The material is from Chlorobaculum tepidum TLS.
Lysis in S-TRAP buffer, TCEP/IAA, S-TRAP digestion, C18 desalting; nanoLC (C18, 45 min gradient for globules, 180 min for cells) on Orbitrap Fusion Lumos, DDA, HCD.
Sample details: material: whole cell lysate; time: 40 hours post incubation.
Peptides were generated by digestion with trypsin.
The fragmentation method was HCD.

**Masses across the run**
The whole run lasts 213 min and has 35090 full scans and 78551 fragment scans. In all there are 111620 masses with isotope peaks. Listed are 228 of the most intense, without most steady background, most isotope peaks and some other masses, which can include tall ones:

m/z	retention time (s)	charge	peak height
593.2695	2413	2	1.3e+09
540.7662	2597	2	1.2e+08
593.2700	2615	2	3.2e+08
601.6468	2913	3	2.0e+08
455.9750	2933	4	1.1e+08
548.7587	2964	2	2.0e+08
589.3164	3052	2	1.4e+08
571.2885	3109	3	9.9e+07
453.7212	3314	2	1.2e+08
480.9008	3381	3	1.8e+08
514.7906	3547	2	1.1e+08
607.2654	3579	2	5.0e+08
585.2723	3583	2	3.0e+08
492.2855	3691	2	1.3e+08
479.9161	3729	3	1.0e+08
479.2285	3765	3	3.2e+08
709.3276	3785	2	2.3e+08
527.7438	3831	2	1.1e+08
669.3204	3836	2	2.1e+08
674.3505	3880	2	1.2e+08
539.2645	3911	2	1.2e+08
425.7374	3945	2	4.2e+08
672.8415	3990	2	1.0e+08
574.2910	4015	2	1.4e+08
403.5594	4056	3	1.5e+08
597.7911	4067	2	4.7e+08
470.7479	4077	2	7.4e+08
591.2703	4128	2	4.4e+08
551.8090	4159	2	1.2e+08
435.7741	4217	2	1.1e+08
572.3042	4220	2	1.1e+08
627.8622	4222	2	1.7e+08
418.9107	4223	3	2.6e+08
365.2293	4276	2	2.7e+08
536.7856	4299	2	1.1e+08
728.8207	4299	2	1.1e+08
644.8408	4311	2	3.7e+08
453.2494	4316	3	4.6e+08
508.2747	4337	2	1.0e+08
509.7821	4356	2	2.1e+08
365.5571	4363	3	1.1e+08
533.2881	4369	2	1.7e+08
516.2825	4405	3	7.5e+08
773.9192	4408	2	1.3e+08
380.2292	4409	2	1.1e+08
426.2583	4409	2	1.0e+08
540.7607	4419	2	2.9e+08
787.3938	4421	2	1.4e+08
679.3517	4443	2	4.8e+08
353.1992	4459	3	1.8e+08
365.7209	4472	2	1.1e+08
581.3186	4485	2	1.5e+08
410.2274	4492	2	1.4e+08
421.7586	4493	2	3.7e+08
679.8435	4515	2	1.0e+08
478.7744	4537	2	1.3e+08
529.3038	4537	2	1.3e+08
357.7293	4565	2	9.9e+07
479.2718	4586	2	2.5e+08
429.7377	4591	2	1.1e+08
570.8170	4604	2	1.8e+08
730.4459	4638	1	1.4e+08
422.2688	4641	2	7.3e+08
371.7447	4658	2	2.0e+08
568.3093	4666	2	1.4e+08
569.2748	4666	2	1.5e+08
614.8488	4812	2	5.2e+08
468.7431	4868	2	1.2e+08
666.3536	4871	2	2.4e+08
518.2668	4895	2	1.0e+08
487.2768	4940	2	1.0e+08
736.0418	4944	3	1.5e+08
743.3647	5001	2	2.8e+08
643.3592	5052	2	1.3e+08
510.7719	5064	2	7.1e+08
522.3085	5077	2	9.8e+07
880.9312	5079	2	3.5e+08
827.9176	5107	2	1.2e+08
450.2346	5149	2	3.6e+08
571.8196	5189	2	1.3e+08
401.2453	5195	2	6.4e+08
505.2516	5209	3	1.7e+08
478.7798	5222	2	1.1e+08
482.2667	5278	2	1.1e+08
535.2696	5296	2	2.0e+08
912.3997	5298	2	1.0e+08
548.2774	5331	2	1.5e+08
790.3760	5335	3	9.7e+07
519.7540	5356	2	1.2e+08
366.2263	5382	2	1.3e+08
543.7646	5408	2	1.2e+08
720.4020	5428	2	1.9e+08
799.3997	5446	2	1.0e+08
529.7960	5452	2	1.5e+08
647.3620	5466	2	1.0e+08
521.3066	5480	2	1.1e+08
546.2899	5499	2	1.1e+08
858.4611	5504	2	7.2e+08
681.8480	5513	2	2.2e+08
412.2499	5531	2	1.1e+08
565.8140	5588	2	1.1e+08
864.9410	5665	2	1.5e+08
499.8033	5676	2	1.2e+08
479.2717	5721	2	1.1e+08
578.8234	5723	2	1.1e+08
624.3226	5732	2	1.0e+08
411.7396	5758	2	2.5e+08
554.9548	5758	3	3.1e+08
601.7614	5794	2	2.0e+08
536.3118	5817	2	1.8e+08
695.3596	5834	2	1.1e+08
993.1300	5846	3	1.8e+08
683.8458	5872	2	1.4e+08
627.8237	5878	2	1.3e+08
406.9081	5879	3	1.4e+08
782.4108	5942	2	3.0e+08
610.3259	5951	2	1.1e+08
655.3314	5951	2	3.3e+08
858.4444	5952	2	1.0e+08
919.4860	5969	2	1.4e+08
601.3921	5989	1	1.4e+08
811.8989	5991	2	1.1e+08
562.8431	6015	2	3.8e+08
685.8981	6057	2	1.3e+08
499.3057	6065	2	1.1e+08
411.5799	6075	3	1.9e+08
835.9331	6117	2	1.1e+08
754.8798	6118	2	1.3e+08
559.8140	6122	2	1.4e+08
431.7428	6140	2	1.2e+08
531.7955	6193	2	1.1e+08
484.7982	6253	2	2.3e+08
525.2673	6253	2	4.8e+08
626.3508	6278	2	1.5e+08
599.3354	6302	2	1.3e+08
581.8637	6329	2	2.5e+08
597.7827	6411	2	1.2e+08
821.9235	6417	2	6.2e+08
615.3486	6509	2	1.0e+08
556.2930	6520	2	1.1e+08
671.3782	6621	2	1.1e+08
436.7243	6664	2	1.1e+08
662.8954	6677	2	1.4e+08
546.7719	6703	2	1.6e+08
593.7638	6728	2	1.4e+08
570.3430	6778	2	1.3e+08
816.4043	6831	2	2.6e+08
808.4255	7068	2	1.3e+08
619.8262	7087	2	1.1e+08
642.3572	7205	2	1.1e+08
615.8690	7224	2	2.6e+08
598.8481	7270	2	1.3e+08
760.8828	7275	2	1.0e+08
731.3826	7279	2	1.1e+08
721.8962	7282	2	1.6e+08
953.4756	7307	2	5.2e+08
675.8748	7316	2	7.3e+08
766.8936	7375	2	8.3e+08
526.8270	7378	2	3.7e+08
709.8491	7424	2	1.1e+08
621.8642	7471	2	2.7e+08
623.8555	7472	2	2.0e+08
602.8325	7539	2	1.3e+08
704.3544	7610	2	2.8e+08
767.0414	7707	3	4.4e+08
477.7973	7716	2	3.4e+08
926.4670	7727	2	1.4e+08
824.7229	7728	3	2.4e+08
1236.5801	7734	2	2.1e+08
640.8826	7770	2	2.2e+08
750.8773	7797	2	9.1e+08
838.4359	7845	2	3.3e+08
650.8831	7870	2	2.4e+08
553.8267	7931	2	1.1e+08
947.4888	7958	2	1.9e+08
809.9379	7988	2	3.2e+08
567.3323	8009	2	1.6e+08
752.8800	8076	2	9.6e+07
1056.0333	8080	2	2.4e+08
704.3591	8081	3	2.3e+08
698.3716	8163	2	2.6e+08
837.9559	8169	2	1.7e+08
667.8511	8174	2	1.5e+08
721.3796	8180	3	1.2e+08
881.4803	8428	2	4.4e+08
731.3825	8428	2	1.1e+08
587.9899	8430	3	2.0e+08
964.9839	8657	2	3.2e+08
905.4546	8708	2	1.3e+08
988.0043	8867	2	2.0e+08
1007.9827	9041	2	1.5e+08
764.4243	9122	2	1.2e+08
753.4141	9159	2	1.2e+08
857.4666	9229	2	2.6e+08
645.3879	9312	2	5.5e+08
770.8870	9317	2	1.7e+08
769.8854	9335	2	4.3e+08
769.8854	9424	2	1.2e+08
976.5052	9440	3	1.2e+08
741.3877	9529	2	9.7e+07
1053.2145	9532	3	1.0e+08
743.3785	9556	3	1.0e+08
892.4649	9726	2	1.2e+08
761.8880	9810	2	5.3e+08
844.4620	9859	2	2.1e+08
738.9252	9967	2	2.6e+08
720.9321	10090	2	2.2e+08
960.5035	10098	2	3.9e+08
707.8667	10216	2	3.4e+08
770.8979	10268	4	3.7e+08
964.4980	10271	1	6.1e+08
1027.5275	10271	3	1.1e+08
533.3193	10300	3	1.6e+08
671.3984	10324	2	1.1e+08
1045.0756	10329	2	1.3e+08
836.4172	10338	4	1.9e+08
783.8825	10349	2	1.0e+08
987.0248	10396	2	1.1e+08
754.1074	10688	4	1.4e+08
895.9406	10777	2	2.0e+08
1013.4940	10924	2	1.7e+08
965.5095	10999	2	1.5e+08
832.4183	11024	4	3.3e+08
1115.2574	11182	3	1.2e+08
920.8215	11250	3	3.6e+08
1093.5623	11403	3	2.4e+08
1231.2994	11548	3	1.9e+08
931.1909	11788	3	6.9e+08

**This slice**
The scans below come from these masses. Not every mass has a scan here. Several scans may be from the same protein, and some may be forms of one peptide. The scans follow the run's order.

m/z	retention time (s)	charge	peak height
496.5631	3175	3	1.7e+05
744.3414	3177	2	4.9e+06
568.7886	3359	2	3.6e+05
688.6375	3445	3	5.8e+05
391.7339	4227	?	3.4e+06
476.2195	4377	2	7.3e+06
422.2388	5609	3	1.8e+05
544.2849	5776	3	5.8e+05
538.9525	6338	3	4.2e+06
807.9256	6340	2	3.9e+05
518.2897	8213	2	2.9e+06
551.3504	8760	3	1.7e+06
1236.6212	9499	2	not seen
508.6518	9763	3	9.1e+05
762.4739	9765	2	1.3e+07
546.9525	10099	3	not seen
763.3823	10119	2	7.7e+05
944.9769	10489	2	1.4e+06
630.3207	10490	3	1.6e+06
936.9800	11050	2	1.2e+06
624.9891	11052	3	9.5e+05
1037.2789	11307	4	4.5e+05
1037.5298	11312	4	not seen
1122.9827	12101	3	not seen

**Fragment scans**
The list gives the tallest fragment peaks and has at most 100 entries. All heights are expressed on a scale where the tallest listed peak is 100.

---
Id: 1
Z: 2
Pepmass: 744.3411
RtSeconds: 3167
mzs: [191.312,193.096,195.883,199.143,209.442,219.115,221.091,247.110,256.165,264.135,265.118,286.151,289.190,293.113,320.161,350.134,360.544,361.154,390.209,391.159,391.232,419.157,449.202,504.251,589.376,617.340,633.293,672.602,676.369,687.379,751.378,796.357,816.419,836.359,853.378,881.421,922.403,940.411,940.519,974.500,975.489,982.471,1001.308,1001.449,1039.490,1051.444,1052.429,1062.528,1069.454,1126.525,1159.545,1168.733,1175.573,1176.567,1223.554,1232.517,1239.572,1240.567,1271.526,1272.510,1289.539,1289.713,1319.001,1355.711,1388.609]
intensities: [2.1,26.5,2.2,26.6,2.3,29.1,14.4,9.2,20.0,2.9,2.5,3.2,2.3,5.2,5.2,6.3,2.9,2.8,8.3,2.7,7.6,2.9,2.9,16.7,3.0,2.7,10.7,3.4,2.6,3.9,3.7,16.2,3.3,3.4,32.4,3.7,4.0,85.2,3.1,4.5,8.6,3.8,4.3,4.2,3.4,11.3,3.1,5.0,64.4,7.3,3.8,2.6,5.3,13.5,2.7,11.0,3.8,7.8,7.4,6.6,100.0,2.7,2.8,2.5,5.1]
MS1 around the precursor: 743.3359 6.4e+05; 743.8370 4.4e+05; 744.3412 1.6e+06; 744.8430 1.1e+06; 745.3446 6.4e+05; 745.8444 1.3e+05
Peptide matches:
#1 VVGYESGYENSQR: 99%
Interpreted peaks: [(193.10, "int. GY-CO"), (199.14, "b2+"), (221.09, "int. GY"), (256.17, "b3+"), (265.12, "int. YE-CO"), (286.15, "y2-NH3+"), (293.11, "int. YE"), (320.16, "int. VGY"), (350.13, "int. GYE"), (390.21, "y3+"), (449.20, "int. VGYE"), (504.25, "y4+"), (633.29, "y5+"), (796.36, "y6+"), (836.36, "y7-NH3+"), (853.38, "y7+"), (922.40, "y8-H2O+"), (940.41, "y8+"), (1051.44, "y9-H2O+"), (1052.43, "y9-NH3+"), (1069.45, "y9+"), (1232.52, "y10+"), (1271.53, "y11-H2O+"), (1272.51, "y11-NH3+"), (1289.54, "y11+"), (1388.61, "y12+")]

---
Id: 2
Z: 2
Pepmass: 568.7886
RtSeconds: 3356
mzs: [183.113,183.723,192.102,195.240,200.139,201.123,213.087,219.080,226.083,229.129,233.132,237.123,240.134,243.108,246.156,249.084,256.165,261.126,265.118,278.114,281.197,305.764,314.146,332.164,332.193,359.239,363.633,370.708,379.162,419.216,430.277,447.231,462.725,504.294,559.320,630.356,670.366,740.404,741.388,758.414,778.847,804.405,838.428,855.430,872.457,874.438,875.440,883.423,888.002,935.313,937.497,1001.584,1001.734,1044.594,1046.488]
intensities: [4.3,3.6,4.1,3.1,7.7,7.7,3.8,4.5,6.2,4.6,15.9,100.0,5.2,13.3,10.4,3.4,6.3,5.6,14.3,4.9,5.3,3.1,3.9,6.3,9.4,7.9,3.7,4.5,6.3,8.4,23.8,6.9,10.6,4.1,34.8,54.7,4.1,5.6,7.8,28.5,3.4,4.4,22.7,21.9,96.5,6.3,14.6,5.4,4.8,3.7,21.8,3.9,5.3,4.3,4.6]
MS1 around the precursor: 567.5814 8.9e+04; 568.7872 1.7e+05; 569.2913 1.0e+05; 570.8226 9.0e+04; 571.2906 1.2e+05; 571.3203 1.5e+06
Peptide matches:
#1 TYNQAEALAR: 99%
Interpreted peaks: [(229.13, "y2-NH3+"), (237.12, "a2+"), (243.11, "int. NQ"), (246.16, "y2+"), (256.17, "int. ALA"), (265.12, "b2+"), (278.11, "int. YN"), (314.15, "int. NQA"), (359.24, "y3+"), (370.71, "y7-H2O++"), (379.16, "b3+"), (430.28, "y4+"), (559.32, "y5+"), (630.36, "y6+"), (740.40, "y7-H2O+"), (741.39, "y7-NH3+"), (758.41, "y7+"), (855.43, "y8-NH3+"), (872.46, "y8+")]

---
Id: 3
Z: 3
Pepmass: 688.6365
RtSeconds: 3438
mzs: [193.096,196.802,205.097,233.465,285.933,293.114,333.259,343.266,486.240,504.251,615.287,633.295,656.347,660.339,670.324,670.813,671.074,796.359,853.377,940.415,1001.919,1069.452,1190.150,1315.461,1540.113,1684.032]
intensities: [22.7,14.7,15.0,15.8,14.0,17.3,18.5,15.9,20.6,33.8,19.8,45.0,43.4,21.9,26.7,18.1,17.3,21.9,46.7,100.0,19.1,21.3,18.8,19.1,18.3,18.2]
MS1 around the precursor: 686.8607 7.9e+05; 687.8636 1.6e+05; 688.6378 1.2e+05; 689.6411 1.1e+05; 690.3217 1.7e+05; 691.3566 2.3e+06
Relative to scan 1, this peptide measures about 576.22 Da heavier. The peaks in common include scan 1's y4+, y5+, y6+, y7+, y8+ and y9+.
Peptide matches:
#1 M(ox)EDGKVVGYESGYENSQR: 90%
Interpreted peaks: [(293.11, "int. YE"), (486.24, "y4-H2O+"), (504.25, "y4+"), (615.29, "y5-H2O+"), (633.30, "y5+"), (796.36, "y6+"), (853.38, "y7+"), (940.42, "y8+"), (1069.45, "y9+")]

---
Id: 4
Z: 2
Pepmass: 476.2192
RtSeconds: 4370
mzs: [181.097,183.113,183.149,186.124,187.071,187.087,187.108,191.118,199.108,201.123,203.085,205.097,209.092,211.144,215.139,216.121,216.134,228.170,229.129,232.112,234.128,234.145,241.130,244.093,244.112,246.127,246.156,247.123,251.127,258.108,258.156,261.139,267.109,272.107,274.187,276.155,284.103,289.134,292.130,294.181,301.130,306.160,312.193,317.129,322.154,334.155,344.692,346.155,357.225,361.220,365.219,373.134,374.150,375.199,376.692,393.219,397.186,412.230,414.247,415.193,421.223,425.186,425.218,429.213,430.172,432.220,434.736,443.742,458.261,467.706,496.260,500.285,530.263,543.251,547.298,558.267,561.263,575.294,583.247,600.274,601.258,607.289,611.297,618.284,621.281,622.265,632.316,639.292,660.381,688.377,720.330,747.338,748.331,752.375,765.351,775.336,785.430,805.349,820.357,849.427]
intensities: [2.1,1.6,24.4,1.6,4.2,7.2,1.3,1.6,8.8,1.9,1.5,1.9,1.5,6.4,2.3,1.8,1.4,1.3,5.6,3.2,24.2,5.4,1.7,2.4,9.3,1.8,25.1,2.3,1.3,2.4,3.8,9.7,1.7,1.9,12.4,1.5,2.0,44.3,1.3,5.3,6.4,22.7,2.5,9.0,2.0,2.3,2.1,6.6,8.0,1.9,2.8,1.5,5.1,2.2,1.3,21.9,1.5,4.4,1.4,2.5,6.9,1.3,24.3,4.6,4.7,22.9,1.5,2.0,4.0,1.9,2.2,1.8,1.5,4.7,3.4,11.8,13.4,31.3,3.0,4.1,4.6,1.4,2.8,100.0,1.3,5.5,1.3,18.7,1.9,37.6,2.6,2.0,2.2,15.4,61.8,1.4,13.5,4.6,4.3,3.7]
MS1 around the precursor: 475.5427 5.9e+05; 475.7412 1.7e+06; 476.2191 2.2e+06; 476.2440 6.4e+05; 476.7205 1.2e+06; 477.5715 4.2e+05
Peptide matches:
#1 WFGEGEAR: 99%
Interpreted peaks: [(229.13, "y2-NH3+"), (244.09, "int. GEG"), (246.16, "y2+"), (258.11, "int. GEA"), (301.13, "y6-NH3++"), (306.16, "a2+"), (334.16, "b2+"), (373.13, "int. GEGE"), (375.20, "y3+"), (415.19, "y4-NH3+"), (432.22, "y4+"), (467.71, "p-NH3++"), (543.25, "y5-H2O+"), (561.26, "y5+"), (600.27, "y6-H2O+"), (601.26, "y6-NH3+"), (618.28, "y6+"), (747.34, "y7-H2O+"), (748.33, "y7-NH3+"), (765.35, "y7+")]

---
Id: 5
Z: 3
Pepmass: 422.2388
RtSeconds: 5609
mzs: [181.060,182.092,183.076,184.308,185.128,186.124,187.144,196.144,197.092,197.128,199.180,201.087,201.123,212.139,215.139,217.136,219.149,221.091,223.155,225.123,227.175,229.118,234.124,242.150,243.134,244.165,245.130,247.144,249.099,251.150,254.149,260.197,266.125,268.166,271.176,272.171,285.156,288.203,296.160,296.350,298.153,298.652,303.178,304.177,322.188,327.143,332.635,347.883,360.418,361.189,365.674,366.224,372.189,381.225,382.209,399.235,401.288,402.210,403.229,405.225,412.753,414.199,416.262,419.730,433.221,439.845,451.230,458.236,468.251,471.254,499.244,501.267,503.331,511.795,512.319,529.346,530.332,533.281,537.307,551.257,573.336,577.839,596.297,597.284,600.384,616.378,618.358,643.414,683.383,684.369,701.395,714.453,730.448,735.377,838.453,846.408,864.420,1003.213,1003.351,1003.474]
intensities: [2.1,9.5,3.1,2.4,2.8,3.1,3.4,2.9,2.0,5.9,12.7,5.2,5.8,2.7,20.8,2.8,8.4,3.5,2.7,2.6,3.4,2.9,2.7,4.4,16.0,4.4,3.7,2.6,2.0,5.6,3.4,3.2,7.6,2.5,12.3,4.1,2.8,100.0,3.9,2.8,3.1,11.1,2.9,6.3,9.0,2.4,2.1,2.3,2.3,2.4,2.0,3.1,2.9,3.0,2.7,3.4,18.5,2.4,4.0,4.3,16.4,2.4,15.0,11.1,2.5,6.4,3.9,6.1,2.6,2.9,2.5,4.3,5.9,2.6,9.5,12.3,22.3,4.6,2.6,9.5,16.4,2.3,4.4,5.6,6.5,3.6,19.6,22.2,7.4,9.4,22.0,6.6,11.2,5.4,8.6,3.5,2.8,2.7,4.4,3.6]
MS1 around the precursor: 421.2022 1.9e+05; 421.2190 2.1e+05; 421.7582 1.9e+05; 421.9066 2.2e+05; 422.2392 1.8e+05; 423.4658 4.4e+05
Peptide matches:
#1 LEALHQGLDIR: 99%
Interpreted peaks: [(215.14, "a2+"), (225.12, "b2-H2O+"), (243.13, "b2+"), (271.18, "y2-NH3+"), (288.20, "y2+"), (296.16, "b3-H2O+"), (322.19, "int. ALH"), (403.23, "y3+"), (414.20, "int. QGLD"), (419.73, "y7++"), (451.23, "int. EALH"), (511.80, "y9++"), (573.34, "y5+"), (683.38, "y6-H2O+"), (684.37, "y6-NH3+"), (701.40, "y6+"), (838.45, "y7+")]
Another precursor seems to contribute: QALEILR [z=2] - y3+ 401.29, y4+ 530.33, y5+ 643.41, y6+ 714.45

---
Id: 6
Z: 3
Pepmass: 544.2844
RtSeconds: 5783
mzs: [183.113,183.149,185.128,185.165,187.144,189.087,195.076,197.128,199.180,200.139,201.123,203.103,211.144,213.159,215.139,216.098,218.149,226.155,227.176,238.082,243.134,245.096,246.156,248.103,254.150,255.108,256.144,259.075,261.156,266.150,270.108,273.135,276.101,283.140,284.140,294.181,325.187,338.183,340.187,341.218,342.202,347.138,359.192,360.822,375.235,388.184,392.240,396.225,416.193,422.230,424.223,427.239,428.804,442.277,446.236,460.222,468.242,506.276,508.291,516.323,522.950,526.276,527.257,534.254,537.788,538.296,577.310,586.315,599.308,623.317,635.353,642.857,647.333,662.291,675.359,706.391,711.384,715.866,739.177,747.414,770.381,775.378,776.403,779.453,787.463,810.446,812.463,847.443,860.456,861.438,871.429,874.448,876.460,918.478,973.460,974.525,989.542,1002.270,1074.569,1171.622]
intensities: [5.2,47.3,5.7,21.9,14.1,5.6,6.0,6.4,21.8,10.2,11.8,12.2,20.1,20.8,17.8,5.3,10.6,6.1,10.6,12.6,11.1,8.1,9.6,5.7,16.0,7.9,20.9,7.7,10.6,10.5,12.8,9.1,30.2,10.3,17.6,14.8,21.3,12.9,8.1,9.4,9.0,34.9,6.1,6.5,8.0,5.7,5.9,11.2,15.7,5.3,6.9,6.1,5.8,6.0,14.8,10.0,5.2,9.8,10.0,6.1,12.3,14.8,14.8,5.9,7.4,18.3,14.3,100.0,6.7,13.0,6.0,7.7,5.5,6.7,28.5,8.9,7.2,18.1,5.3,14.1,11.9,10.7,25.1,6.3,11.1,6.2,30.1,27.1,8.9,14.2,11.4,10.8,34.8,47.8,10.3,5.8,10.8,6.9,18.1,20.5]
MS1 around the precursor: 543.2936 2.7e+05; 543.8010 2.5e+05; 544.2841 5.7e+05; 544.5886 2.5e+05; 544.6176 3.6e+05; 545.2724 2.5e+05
Peptide matches:
#1 M(ox)QAIPGVAATHYISR: 99%
Interpreted peaks: [(254.15, "int. PGV"), (259.08, "b2-NH3+"), (276.10, "b2+"), (283.14, "b3-CH4SO+"), (325.19, "int. PGVA"), (338.18, "y5++"), (347.14, "b3+"), (375.24, "y3+"), (396.23, "b4-CH4SO+"), (424.22, "y7++"), (460.22, "b4+"), (522.95, "p-CH4SO+++"), (537.79, "y10++"), (538.30, "y4+"), (577.31, "y11-H2O++"), (586.32, "y11++"), (642.86, "y12++"), (675.36, "y5+"), (776.40, "y6+"), (847.44, "y7+"), (918.48, "y8+"), (1074.57, "y10+"), (1171.62, "y11+")]

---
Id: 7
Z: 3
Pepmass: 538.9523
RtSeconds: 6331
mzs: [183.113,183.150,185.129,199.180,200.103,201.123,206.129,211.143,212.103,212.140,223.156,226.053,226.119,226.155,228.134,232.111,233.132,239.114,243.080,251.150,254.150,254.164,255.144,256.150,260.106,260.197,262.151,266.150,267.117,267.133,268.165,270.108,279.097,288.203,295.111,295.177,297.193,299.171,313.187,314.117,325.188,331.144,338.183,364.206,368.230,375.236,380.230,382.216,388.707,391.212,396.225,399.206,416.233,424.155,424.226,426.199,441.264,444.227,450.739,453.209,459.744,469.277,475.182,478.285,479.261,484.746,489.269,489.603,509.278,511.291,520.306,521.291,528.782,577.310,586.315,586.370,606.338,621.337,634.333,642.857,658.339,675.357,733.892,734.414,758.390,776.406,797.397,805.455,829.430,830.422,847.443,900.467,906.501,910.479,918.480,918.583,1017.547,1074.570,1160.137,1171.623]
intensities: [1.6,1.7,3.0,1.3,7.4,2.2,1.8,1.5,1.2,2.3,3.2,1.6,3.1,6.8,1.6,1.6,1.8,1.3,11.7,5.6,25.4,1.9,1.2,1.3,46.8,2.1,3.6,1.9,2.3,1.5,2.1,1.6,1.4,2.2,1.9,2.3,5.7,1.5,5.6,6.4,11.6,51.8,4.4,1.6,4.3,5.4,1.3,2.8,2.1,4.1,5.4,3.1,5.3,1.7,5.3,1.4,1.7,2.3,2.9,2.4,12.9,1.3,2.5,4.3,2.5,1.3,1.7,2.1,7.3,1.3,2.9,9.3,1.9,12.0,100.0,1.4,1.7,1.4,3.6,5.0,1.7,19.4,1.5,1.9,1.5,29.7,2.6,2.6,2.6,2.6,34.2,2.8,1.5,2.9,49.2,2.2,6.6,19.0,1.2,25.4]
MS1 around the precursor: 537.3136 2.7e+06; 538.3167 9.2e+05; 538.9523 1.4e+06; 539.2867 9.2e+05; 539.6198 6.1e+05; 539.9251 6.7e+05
Relative to scan 6, this peptide measures about 16.00 Da lighter. Shared peaks include scan 6's y6+, y7+, y7++, y8+, y10+, y11+, y11++ and y12++. Shifted by that mass: scan 6's b2+ to 260.11, b3+ to 331.14, b4+ to 444.23.
Peptide matches:
#1 MQAIPGVAATHYISR: 99%
Interpreted peaks: [(183.11, "int. IS-H2O"), (183.15, "int. IP-CO"), (185.13, "int. AI"), (200.10, "int. QA"), (201.12, "int. IS"), (211.14, "int. IP"), (228.13, "int. GVA"), (232.11, "a2+"), (239.11, "int. TH"), (243.08, "b2-NH3+"), (254.15, "int. PGV"), (260.11, "b2+"), (262.15, "y2+"), (268.17, "int. IPG"), (299.17, "int. GVAA"), (313.19, "int. QAI"), (314.12, "b3-NH3+"), (325.19, "int. PGVA"), (331.14, "b3+"), (338.18, "y5++"), (375.24, "y3+"), (388.71, "y6++"), (396.23, "int. PGVAA"), (416.23, "a4+"), (424.23, "y7++"), (444.23, "b4+"), (450.74, "y8-H2O++"), (459.74, "y8++"), (509.28, "y9++"), (528.78, "y10-H2O++"), (577.31, "y11-H2O++"), (586.32, "y11++"), (642.86, "y12++"), (675.36, "y5+"), (733.89, "y14-NH3++"), (758.39, "y6-H2O+"), (776.41, "y6+"), (829.43, "y7-H2O+"), (830.42, "y7-NH3+"), (847.44, "y7+"), (900.47, "y8-H2O+"), (918.48, "y8+"), (1017.55, "y9+"), (1074.57, "y10+"), (1171.62, "y11+")]

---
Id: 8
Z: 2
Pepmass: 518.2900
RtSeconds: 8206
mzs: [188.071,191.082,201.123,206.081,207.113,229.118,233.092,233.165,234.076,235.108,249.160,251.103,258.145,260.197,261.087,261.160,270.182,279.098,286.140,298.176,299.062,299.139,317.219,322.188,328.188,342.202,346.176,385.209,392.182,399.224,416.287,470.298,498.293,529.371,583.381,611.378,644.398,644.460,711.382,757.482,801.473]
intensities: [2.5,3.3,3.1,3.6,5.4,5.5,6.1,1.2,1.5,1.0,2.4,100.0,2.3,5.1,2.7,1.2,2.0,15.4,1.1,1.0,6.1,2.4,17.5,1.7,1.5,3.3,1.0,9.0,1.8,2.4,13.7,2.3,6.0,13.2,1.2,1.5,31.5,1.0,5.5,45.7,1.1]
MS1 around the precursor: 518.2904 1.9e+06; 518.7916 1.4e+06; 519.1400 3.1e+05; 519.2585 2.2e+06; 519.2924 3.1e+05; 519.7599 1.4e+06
Peptide matches:
#1 DYLDIVGLK: 99%
Interpreted peaks: [(201.12, "int. LD-CO"), (229.12, "int. LD"), (251.10, "a2+"), (260.20, "y2+"), (261.09, "b2-H2O+"), (270.18, "int. IVG"), (279.10, "b2+"), (317.22, "y3+"), (328.19, "int. DIV"), (342.20, "int. LDI"), (385.21, "int. DIVG"), (392.18, "b3+"), (416.29, "y4+"), (529.37, "y5+"), (644.40, "y6+"), (757.48, "y7+")]

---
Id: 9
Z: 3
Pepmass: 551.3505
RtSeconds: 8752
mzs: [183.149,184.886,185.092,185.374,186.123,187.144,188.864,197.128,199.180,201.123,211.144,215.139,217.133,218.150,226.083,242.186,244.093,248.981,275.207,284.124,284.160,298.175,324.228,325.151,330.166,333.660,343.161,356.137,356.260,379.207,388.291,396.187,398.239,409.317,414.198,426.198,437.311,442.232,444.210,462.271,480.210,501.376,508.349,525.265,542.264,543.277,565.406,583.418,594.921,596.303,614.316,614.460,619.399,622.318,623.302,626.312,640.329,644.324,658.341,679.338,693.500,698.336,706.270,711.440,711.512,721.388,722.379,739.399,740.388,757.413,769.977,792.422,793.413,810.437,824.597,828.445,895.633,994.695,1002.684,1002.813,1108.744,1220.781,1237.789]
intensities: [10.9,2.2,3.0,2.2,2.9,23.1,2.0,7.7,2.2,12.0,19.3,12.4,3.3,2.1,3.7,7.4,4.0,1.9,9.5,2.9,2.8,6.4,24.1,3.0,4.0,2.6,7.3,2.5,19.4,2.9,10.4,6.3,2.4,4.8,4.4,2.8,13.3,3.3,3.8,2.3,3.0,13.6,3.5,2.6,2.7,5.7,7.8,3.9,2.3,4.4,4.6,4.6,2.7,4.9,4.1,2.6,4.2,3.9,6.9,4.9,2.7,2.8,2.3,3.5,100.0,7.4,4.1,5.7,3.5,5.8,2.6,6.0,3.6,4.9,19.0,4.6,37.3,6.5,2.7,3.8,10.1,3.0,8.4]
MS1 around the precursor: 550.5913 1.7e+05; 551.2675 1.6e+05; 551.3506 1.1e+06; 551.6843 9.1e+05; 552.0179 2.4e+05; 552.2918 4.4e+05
Peptide matches:
#1 LTTVENVAIPLILKK: 99%
Interpreted peaks: [(183.15, "int. IP-CO"), (187.14, "a2+"), (197.13, "b2-H2O+"), (201.12, "int. TV"), (211.14, "int. IP"), (215.14, "b2+"), (226.08, "int. EN-H2O"), (242.19, "int. LK"), (244.09, "int. EN"), (275.21, "y2+"), (298.18, "b3-H2O+"), (324.23, "int. IPL"), (325.15, "int. VEN-H2O"), (330.17, "int. TVE"), (343.16, "int. VEN"), (356.26, "y6++"), (388.29, "y3+"), (398.24, "int. NVAI"), (414.20, "int. ENVA"), (437.31, "int. IPLI"), (442.23, "int. VENV"), (444.21, "int. TVEN"), (501.38, "y4+"), (565.41, "int. PLILK"), (614.46, "y5+"), (619.40, "y11++"), (640.33, "b6-H2O+"), (658.34, "b6+"), (711.51, "y6+"), (739.40, "b7-H2O+"), (740.39, "b7-NH3+"), (757.41, "b7+"), (769.98, "y14++"), (810.44, "b8-H2O+"), (824.60, "y7+"), (828.45, "b8+"), (895.63, "y8+"), (994.70, "y9+"), (1108.74, "y10+"), (1237.79, "y11+")]

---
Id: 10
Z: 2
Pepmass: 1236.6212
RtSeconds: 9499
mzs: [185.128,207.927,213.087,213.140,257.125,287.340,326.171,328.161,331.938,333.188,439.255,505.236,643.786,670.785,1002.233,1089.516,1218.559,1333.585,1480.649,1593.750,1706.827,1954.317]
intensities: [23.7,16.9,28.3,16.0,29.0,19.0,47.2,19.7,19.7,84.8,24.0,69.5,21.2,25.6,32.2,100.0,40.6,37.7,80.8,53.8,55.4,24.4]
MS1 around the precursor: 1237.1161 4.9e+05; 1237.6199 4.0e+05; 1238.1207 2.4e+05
Peptide matches:
#1 AIAGQPDILIFDEPTASLDGDTGR: 90%
Interpreted peaks: [(185.13, "b2+"), (213.09, "int. PD"), (257.13, "int. AGQ"), (326.17, "int. PDI"), (333.19, "y3+"), (439.26, "int. PDIL"), (505.24, "y5+"), (1089.52, "y11+"), (1218.56, "y12+"), (1333.59, "y13+"), (1480.65, "y14+"), (1593.75, "y15+"), (1706.83, "y16+")]

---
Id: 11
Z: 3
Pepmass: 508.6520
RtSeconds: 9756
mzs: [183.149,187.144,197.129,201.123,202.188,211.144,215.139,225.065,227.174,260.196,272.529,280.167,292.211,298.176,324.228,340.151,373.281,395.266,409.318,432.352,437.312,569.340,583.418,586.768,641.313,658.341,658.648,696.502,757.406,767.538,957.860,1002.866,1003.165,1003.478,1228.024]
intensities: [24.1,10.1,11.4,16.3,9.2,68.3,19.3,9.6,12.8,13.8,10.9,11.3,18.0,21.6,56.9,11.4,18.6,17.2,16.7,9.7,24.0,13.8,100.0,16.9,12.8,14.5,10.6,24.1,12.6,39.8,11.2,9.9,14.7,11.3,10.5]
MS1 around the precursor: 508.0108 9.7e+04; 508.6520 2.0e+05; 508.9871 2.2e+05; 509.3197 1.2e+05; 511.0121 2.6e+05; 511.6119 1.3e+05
Compared with scan 9, the neutral mass is about 128.10 Da lighter. The peaks in common include scan 9's b2+, b6+ and b7+. Shifted by that mass, divided by the ion's charge: scan 9's y3+ to 260.20 (y2+ here), y4+ to 373.28 (y3+ here), y6+ to 583.42 (y5+ here), y6++ to 292.21 (y5++ here), y7+ to 696.50 (y6+ here).
Peptide matches:
#1 LTTVENVAIPLILK: 99%
Interpreted peaks: [(183.15, "int. IP-CO"), (187.14, "y3++"), (197.13, "b2-H2O+"), (201.12, "int. TV"), (211.14, "int. IP"), (215.14, "b2+"), (227.17, "int. LI"), (260.20, "y2+"), (292.21, "y5++"), (298.18, "b3-H2O+"), (324.23, "int. IPL"), (373.28, "y3+"), (395.27, "int. AIPL"), (437.31, "int. IPLI"), (583.42, "y5+"), (641.31, "b6-NH3+"), (658.34, "b6+"), (696.50, "y6+"), (757.41, "b7+"), (767.54, "y7+")]

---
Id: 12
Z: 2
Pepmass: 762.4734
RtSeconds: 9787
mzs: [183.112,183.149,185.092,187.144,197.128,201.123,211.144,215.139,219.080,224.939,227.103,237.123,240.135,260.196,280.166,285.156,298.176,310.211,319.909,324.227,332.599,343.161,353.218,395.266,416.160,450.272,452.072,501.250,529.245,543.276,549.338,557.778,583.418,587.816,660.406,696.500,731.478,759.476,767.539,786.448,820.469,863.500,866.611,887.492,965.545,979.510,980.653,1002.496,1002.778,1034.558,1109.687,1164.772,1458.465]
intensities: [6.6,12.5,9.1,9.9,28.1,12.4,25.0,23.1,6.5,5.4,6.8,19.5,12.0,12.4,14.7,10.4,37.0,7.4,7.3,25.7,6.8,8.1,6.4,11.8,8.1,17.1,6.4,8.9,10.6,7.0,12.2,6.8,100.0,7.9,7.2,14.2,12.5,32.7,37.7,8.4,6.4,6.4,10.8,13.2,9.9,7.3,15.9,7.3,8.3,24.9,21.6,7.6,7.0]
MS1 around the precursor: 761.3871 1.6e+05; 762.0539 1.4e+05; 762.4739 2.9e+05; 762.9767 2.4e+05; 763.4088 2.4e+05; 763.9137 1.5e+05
Same neutral mass as scan 11, at another charge. The peaks in common include scan 11's b2+, y2+, y5+, y6+ and y7+.
Peptide matches:
#1 LTTVENVAIPLILK: 99%
Interpreted peaks: [(183.11, "int. TV-H2O"), (183.15, "int. IP-CO"), (187.14, "a2+"), (197.13, "b2-H2O+"), (201.12, "int. TV"), (211.14, "int. IP"), (215.14, "b2+"), (260.20, "y2+"), (285.16, "int. NVA"), (298.18, "b3-H2O+"), (324.23, "int. IPL"), (343.16, "int. VEN"), (395.27, "int. AIPL"), (583.42, "y5+"), (696.50, "y6+"), (767.54, "y7+"), (866.61, "y8+"), (980.65, "y9+"), (1109.69, "y10+")]

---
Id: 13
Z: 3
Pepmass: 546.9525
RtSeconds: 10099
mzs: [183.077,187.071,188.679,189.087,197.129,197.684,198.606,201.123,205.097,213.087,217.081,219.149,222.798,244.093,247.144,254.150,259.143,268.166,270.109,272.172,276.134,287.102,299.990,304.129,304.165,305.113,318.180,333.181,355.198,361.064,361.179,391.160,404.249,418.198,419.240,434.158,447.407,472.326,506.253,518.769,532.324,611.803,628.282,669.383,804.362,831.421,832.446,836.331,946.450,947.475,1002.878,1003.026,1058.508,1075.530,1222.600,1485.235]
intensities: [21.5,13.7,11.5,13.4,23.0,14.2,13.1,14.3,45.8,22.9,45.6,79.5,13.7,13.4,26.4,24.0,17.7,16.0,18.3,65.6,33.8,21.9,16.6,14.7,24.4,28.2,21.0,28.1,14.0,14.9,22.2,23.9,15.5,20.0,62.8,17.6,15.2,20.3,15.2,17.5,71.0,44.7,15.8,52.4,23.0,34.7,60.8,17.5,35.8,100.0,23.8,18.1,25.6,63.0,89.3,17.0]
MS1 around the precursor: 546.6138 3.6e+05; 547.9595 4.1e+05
Peptide matches:
#1 IGFVFQDYHLFPR: 99%
Interpreted peaks: [(272.17, "y2+"), (304.17, "int. GFV"), (318.18, "b3+"), (391.16, "int. FQD"), (419.24, "y3+"), (532.32, "y4+"), (611.80, "y9++"), (669.38, "y5+"), (832.45, "y6+"), (947.48, "y7+"), (1058.51, "y8-NH3+"), (1075.53, "y8+"), (1222.60, "y9+")]

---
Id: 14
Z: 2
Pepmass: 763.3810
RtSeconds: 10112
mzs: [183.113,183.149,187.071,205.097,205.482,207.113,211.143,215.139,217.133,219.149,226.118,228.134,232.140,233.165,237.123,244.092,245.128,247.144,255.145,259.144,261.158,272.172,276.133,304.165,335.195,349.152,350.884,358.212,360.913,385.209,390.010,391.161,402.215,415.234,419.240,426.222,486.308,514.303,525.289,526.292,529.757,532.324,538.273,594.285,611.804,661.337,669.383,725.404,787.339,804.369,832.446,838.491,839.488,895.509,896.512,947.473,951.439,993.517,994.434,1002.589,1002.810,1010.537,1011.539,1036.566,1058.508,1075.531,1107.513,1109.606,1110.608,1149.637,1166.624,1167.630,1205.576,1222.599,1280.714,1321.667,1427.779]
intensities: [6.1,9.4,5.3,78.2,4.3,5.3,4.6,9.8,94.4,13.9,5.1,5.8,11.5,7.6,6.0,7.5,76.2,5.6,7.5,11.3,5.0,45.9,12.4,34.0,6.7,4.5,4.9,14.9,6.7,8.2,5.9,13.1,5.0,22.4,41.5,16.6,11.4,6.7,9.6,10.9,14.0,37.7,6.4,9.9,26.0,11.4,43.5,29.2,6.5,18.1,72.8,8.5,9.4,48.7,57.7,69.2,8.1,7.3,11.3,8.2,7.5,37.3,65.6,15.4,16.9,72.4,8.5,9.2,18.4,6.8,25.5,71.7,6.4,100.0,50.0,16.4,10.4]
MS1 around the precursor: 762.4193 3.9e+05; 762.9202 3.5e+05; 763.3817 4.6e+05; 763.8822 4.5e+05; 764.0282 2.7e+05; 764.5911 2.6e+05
Against scan 13, the neutral mass is about 113.09 Da lighter. The peaks in common include that scan's y3+, y4+, y5+, y6+, y7+, y8+, y9+ and y9++. Moved by the same mass: scan 13's b3+ to 205.10 (b2+ here).
Peptide matches:
#1 GFVFQDYHLFPR: 99%
Interpreted peaks: [(205.10, "b2+"), (217.13, "int. FP-CO"), (219.15, "int. FV-CO"), (233.17, "int. LF-CO"), (244.09, "int. QD"), (245.13, "int. FP"), (247.14, "int. FV"), (255.15, "y2-NH3+"), (261.16, "int. LF"), (272.17, "y2+"), (276.13, "int. FQ"), (304.17, "b3+"), (358.21, "int. LFP"), (391.16, "int. FQD"), (402.22, "y3-NH3+"), (419.24, "y3+"), (529.76, "y8-NH3++"), (532.32, "y4+"), (538.27, "y8++"), (611.80, "y9++"), (661.34, "y10++"), (669.38, "y5+"), (832.45, "y6+"), (947.47, "y7+"), (994.43, "b8+"), (1058.51, "y8-NH3+"), (1075.53, "y8+"), (1205.58, "y9-NH3+"), (1222.60, "y9+"), (1321.67, "y10+")]

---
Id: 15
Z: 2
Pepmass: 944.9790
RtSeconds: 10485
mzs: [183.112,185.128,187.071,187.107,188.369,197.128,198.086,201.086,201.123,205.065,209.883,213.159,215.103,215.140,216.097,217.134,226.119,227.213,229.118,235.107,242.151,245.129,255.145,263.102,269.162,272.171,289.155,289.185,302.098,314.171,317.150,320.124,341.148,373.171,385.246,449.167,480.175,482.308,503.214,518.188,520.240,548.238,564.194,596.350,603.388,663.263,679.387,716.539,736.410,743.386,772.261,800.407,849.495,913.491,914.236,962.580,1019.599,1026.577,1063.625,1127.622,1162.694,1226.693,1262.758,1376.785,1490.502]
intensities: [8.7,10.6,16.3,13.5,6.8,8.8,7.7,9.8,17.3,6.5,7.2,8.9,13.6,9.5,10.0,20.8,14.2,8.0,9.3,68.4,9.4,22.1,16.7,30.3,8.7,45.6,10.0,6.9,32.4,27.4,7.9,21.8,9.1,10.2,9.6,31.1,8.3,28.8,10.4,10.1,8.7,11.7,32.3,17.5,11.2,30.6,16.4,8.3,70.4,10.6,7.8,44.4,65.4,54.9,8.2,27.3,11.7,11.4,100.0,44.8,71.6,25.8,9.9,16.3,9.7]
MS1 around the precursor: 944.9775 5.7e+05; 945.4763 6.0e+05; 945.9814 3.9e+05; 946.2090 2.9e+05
Peptide matches:
#1 DFGEDVVTILGM(ox)NPLPR: 99%
Interpreted peaks: [(235.11, "a2+"), (255.15, "y2-NH3+"), (263.10, "b2+"), (272.17, "y2+"), (302.10, "int. GED"), (314.17, "int. DVV"), (320.12, "b3+"), (385.25, "int. TILG"), (449.17, "b4+"), (482.31, "y4+"), (564.19, "b5+"), (596.35, "y5+"), (663.26, "b6+"), (679.39, "y6-CH4SO+"), (736.41, "y7-CH4SO+"), (743.39, "y6+"), (800.41, "y7+"), (849.50, "y8-CH4SO+"), (913.49, "y8+"), (962.58, "y9-CH4SO+"), (1026.58, "y9+"), (1063.63, "y10-CH4SO+"), (1127.62, "y10+"), (1162.69, "y11-CH4SO+"), (1226.69, "y11+"), (1376.79, "y13-CH4SO+")]

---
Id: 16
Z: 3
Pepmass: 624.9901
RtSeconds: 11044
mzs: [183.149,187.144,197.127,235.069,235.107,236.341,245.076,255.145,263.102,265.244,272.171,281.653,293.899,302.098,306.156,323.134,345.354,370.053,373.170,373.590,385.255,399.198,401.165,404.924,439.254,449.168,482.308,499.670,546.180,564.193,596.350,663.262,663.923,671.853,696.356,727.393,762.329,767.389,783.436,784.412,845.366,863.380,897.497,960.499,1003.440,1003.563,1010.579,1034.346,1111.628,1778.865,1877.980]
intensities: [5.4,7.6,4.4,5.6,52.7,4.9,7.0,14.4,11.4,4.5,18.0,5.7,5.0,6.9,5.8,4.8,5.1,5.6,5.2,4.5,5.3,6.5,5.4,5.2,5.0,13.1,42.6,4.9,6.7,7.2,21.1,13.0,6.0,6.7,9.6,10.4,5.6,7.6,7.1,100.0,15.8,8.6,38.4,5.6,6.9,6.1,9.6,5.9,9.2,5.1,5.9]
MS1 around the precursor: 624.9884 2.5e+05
Compared with scan 15, the neutral mass is about 15.99 Da lighter. Shared peaks include scan 15's b2+, b4+, b5+, b6+, y2+, y4+ and y5+. Shifted by that mass: scan 15's y6+ to 727.39, y7+ to 784.41, y8+ to 897.50, y9+ to 1010.58, y10+ to 1111.63.
Peptide matches:
#1 DFGEDVVTILGMNPLPR: 99%
Interpreted peaks: [(235.11, "a2+"), (245.08, "int. ED"), (255.15, "y2-NH3+"), (263.10, "b2+"), (272.17, "y2+"), (302.10, "int. GED"), (385.26, "y3+"), (401.17, "int. GEDV"), (449.17, "b4+"), (482.31, "y4+"), (546.18, "b5-H2O+"), (564.19, "b5+"), (596.35, "y5+"), (663.26, "b6+"), (727.39, "y6+"), (762.33, "b7+"), (767.39, "y7-NH3+"), (784.41, "y7+"), (845.37, "b8-H2O+"), (863.38, "b8+"), (897.50, "y8+"), (1010.58, "y9+"), (1111.63, "y10+")]

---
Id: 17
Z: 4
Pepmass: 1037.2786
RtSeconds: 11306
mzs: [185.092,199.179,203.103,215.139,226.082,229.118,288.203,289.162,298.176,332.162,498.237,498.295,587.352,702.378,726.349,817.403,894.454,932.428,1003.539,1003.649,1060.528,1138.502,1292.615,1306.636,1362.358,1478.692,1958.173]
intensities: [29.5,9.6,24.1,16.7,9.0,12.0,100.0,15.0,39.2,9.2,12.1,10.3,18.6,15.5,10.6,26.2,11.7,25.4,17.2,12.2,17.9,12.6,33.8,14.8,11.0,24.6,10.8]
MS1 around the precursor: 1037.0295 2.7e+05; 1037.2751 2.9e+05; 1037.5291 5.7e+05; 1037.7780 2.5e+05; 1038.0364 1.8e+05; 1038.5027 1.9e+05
Peptide matches:
#1 TTLLSMISGILRPNEGSVVVENQDIWTMKDDDLADLR via the M+1 peak: 85%
#2 other: 15%
Interpreted peaks: [(185.09, "b2-H2O+"), (203.10, "b2+"), (215.14, "int. TL"), (229.12, "int. VE"), (288.20, "y2+"), (298.18, "b3-H2O+"), (332.16, "int. LSM"), (498.30, "b5-H2O+"), (587.35, "y5+"), (702.38, "y6+"), (726.35, "y18+++"), (817.40, "y7+"), (932.43, "y8+"), (1060.53, "y9+"), (1292.62, "y11+"), (1478.69, "y12+")]

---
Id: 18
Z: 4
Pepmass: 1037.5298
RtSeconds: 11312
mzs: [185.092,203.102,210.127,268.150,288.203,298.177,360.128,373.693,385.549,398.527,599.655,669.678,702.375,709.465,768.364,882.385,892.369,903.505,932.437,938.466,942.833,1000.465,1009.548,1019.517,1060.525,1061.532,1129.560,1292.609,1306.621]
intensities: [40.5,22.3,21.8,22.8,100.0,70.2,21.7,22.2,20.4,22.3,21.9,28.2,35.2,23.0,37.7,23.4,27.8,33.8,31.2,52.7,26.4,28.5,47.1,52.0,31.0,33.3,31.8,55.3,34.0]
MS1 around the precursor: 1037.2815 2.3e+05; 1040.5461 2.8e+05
Peptide matches:
#1 TTLLSMISGILRPNEGSVVVENQDIWTMKDDDLADLR via the M+2 peak: 55%
#2 other: 45%
Interpreted peaks: [(185.09, "b2-H2O+"), (203.10, "b2+"), (288.20, "y2+"), (298.18, "b3-H2O+"), (702.38, "y6+"), (932.44, "y8+"), (1060.53, "y9+"), (1061.53, "y9+ M+1"), (1292.61, "y11+")]

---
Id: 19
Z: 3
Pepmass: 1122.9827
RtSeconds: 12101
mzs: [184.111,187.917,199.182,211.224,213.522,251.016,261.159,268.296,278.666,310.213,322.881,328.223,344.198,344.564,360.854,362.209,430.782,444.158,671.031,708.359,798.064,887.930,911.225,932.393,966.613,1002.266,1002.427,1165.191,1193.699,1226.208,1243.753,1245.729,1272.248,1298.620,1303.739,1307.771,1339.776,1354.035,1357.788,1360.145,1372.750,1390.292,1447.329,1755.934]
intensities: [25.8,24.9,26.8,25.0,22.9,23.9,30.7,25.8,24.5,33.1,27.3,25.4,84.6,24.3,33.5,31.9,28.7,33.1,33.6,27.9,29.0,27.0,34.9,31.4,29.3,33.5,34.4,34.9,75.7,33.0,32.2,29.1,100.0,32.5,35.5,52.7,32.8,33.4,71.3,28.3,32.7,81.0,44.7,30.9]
Peptide matches:
#1 LFTLITAGVGGVIALATIILN(deam)AFTVRLAM(ox)YAR: 40%
#2 other: 60%
Interpreted peaks: [(261.16, "b2+"), (344.20, "b3-H2O+"), (362.21, "b3+"), (1226.21, "y23++"), (1307.77, "y26-CH4SO++"), (1339.78, "y26++"), (1390.29, "y27++")]

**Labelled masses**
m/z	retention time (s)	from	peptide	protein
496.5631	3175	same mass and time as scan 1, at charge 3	VVGYESGYENSQR	ABC-type export system, ATP-binding subunit (Q8KEY0)
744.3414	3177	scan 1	VVGYESGYENSQR	ABC-type export system, ATP-binding subunit (Q8KEY0)
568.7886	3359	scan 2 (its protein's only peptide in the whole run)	TYNQAEALAR	comF (rests on one peptide)
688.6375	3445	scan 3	M(ox)EDGKVVGYESGYENSQR	ABC-type export system, ATP-binding subunit (Q8KEY0)
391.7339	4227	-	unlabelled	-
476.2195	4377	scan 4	WFGEGEAR	ABC-type export system, ATP-binding subunit (Q8KEY0)
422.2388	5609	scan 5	LEALHQGLDIR	Cell division protein FtsX (Q8KFL1)
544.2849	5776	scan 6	M(ox)QAIPGVAATHYISR	Cell division protein FtsX (Q8KFL1)
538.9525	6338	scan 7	MQAIPGVAATHYISR	Cell division protein FtsX (Q8KFL1)
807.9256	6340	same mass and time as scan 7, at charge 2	MQAIPGVAATHYISR	Cell division protein FtsX (Q8KFL1)
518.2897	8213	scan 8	DYLDIVGLK	ABC-type export system, ATP-binding subunit (Q8KEY0)
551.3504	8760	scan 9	LTTVENVAIPLILKK	ABC-type export system, ATP-binding subunit (Q8KEY0)
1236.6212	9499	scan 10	AIAGQPDILIFDEPTASLDGDTGR	ABC-type export system, ATP-binding subunit (Q8KEY0)
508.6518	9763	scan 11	LTTVENVAIPLILK	ABC-type export system, ATP-binding subunit (Q8KEY0)
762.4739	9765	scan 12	LTTVENVAIPLILK	ABC-type export system, ATP-binding subunit (Q8KEY0)
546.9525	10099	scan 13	IGFVFQDYHLFPR	ABC-type export system, ATP-binding subunit (Q8KEY0)
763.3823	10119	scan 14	GFVFQDYHLFPR	ABC-type export system, ATP-binding subunit (Q8KEY0)
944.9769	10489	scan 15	DFGEDVVTILGM(ox)NPLPR	Cell division protein FtsX (Q8KFL1)
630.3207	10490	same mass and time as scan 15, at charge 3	DFGEDVVTILGM(ox)NPLPR	Cell division protein FtsX (Q8KFL1)
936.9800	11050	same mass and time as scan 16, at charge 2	DFGEDVVTILGMNPLPR	Cell division protein FtsX (Q8KFL1)
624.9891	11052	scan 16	DFGEDVVTILGMNPLPR	Cell division protein FtsX (Q8KFL1)
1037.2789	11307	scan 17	TTLLSMISGILRPNEGSVVVENQDIWTMKDDDLADLR via the M+1 peak	ABC-type export system, ATP-binding subunit (Q8KEY0)
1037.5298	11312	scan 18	TTLLSMISGILRPNEGSVVVENQDIWTMKDDDLADLR via the M+2 peak (uncertain)	ABC-type export system, ATP-binding subunit (Q8KEY0), if the peptide is right
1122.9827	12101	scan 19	LFTLITAGVGGVIALATIILN(deam)AFTVRLAM(ox)YAR (only a guess)	Cell division protein FtsX (Q8KFL1), if the peptide is right

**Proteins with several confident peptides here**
- Scans 1, 3, 4, 8, 9, 10, 11, 12, 13, 14 and 17: 10 peptides of ABC-type export system, ATP-binding subunit (CT0552, Q8KEY0). These scans cover residues 15-22, 50-86, 90-117, 129-137, 160-183 and 219-236 of its 239 residues. Scan 18 may belong here too.
- Scans 5, 6, 7, 15 and 16: 3 peptides of Cell division protein FtsX (CT0315, Q8KFL1). These scans cover residues 72-86, 96-112 and 135-145 of its 284 residues. Scan 19 may belong here too.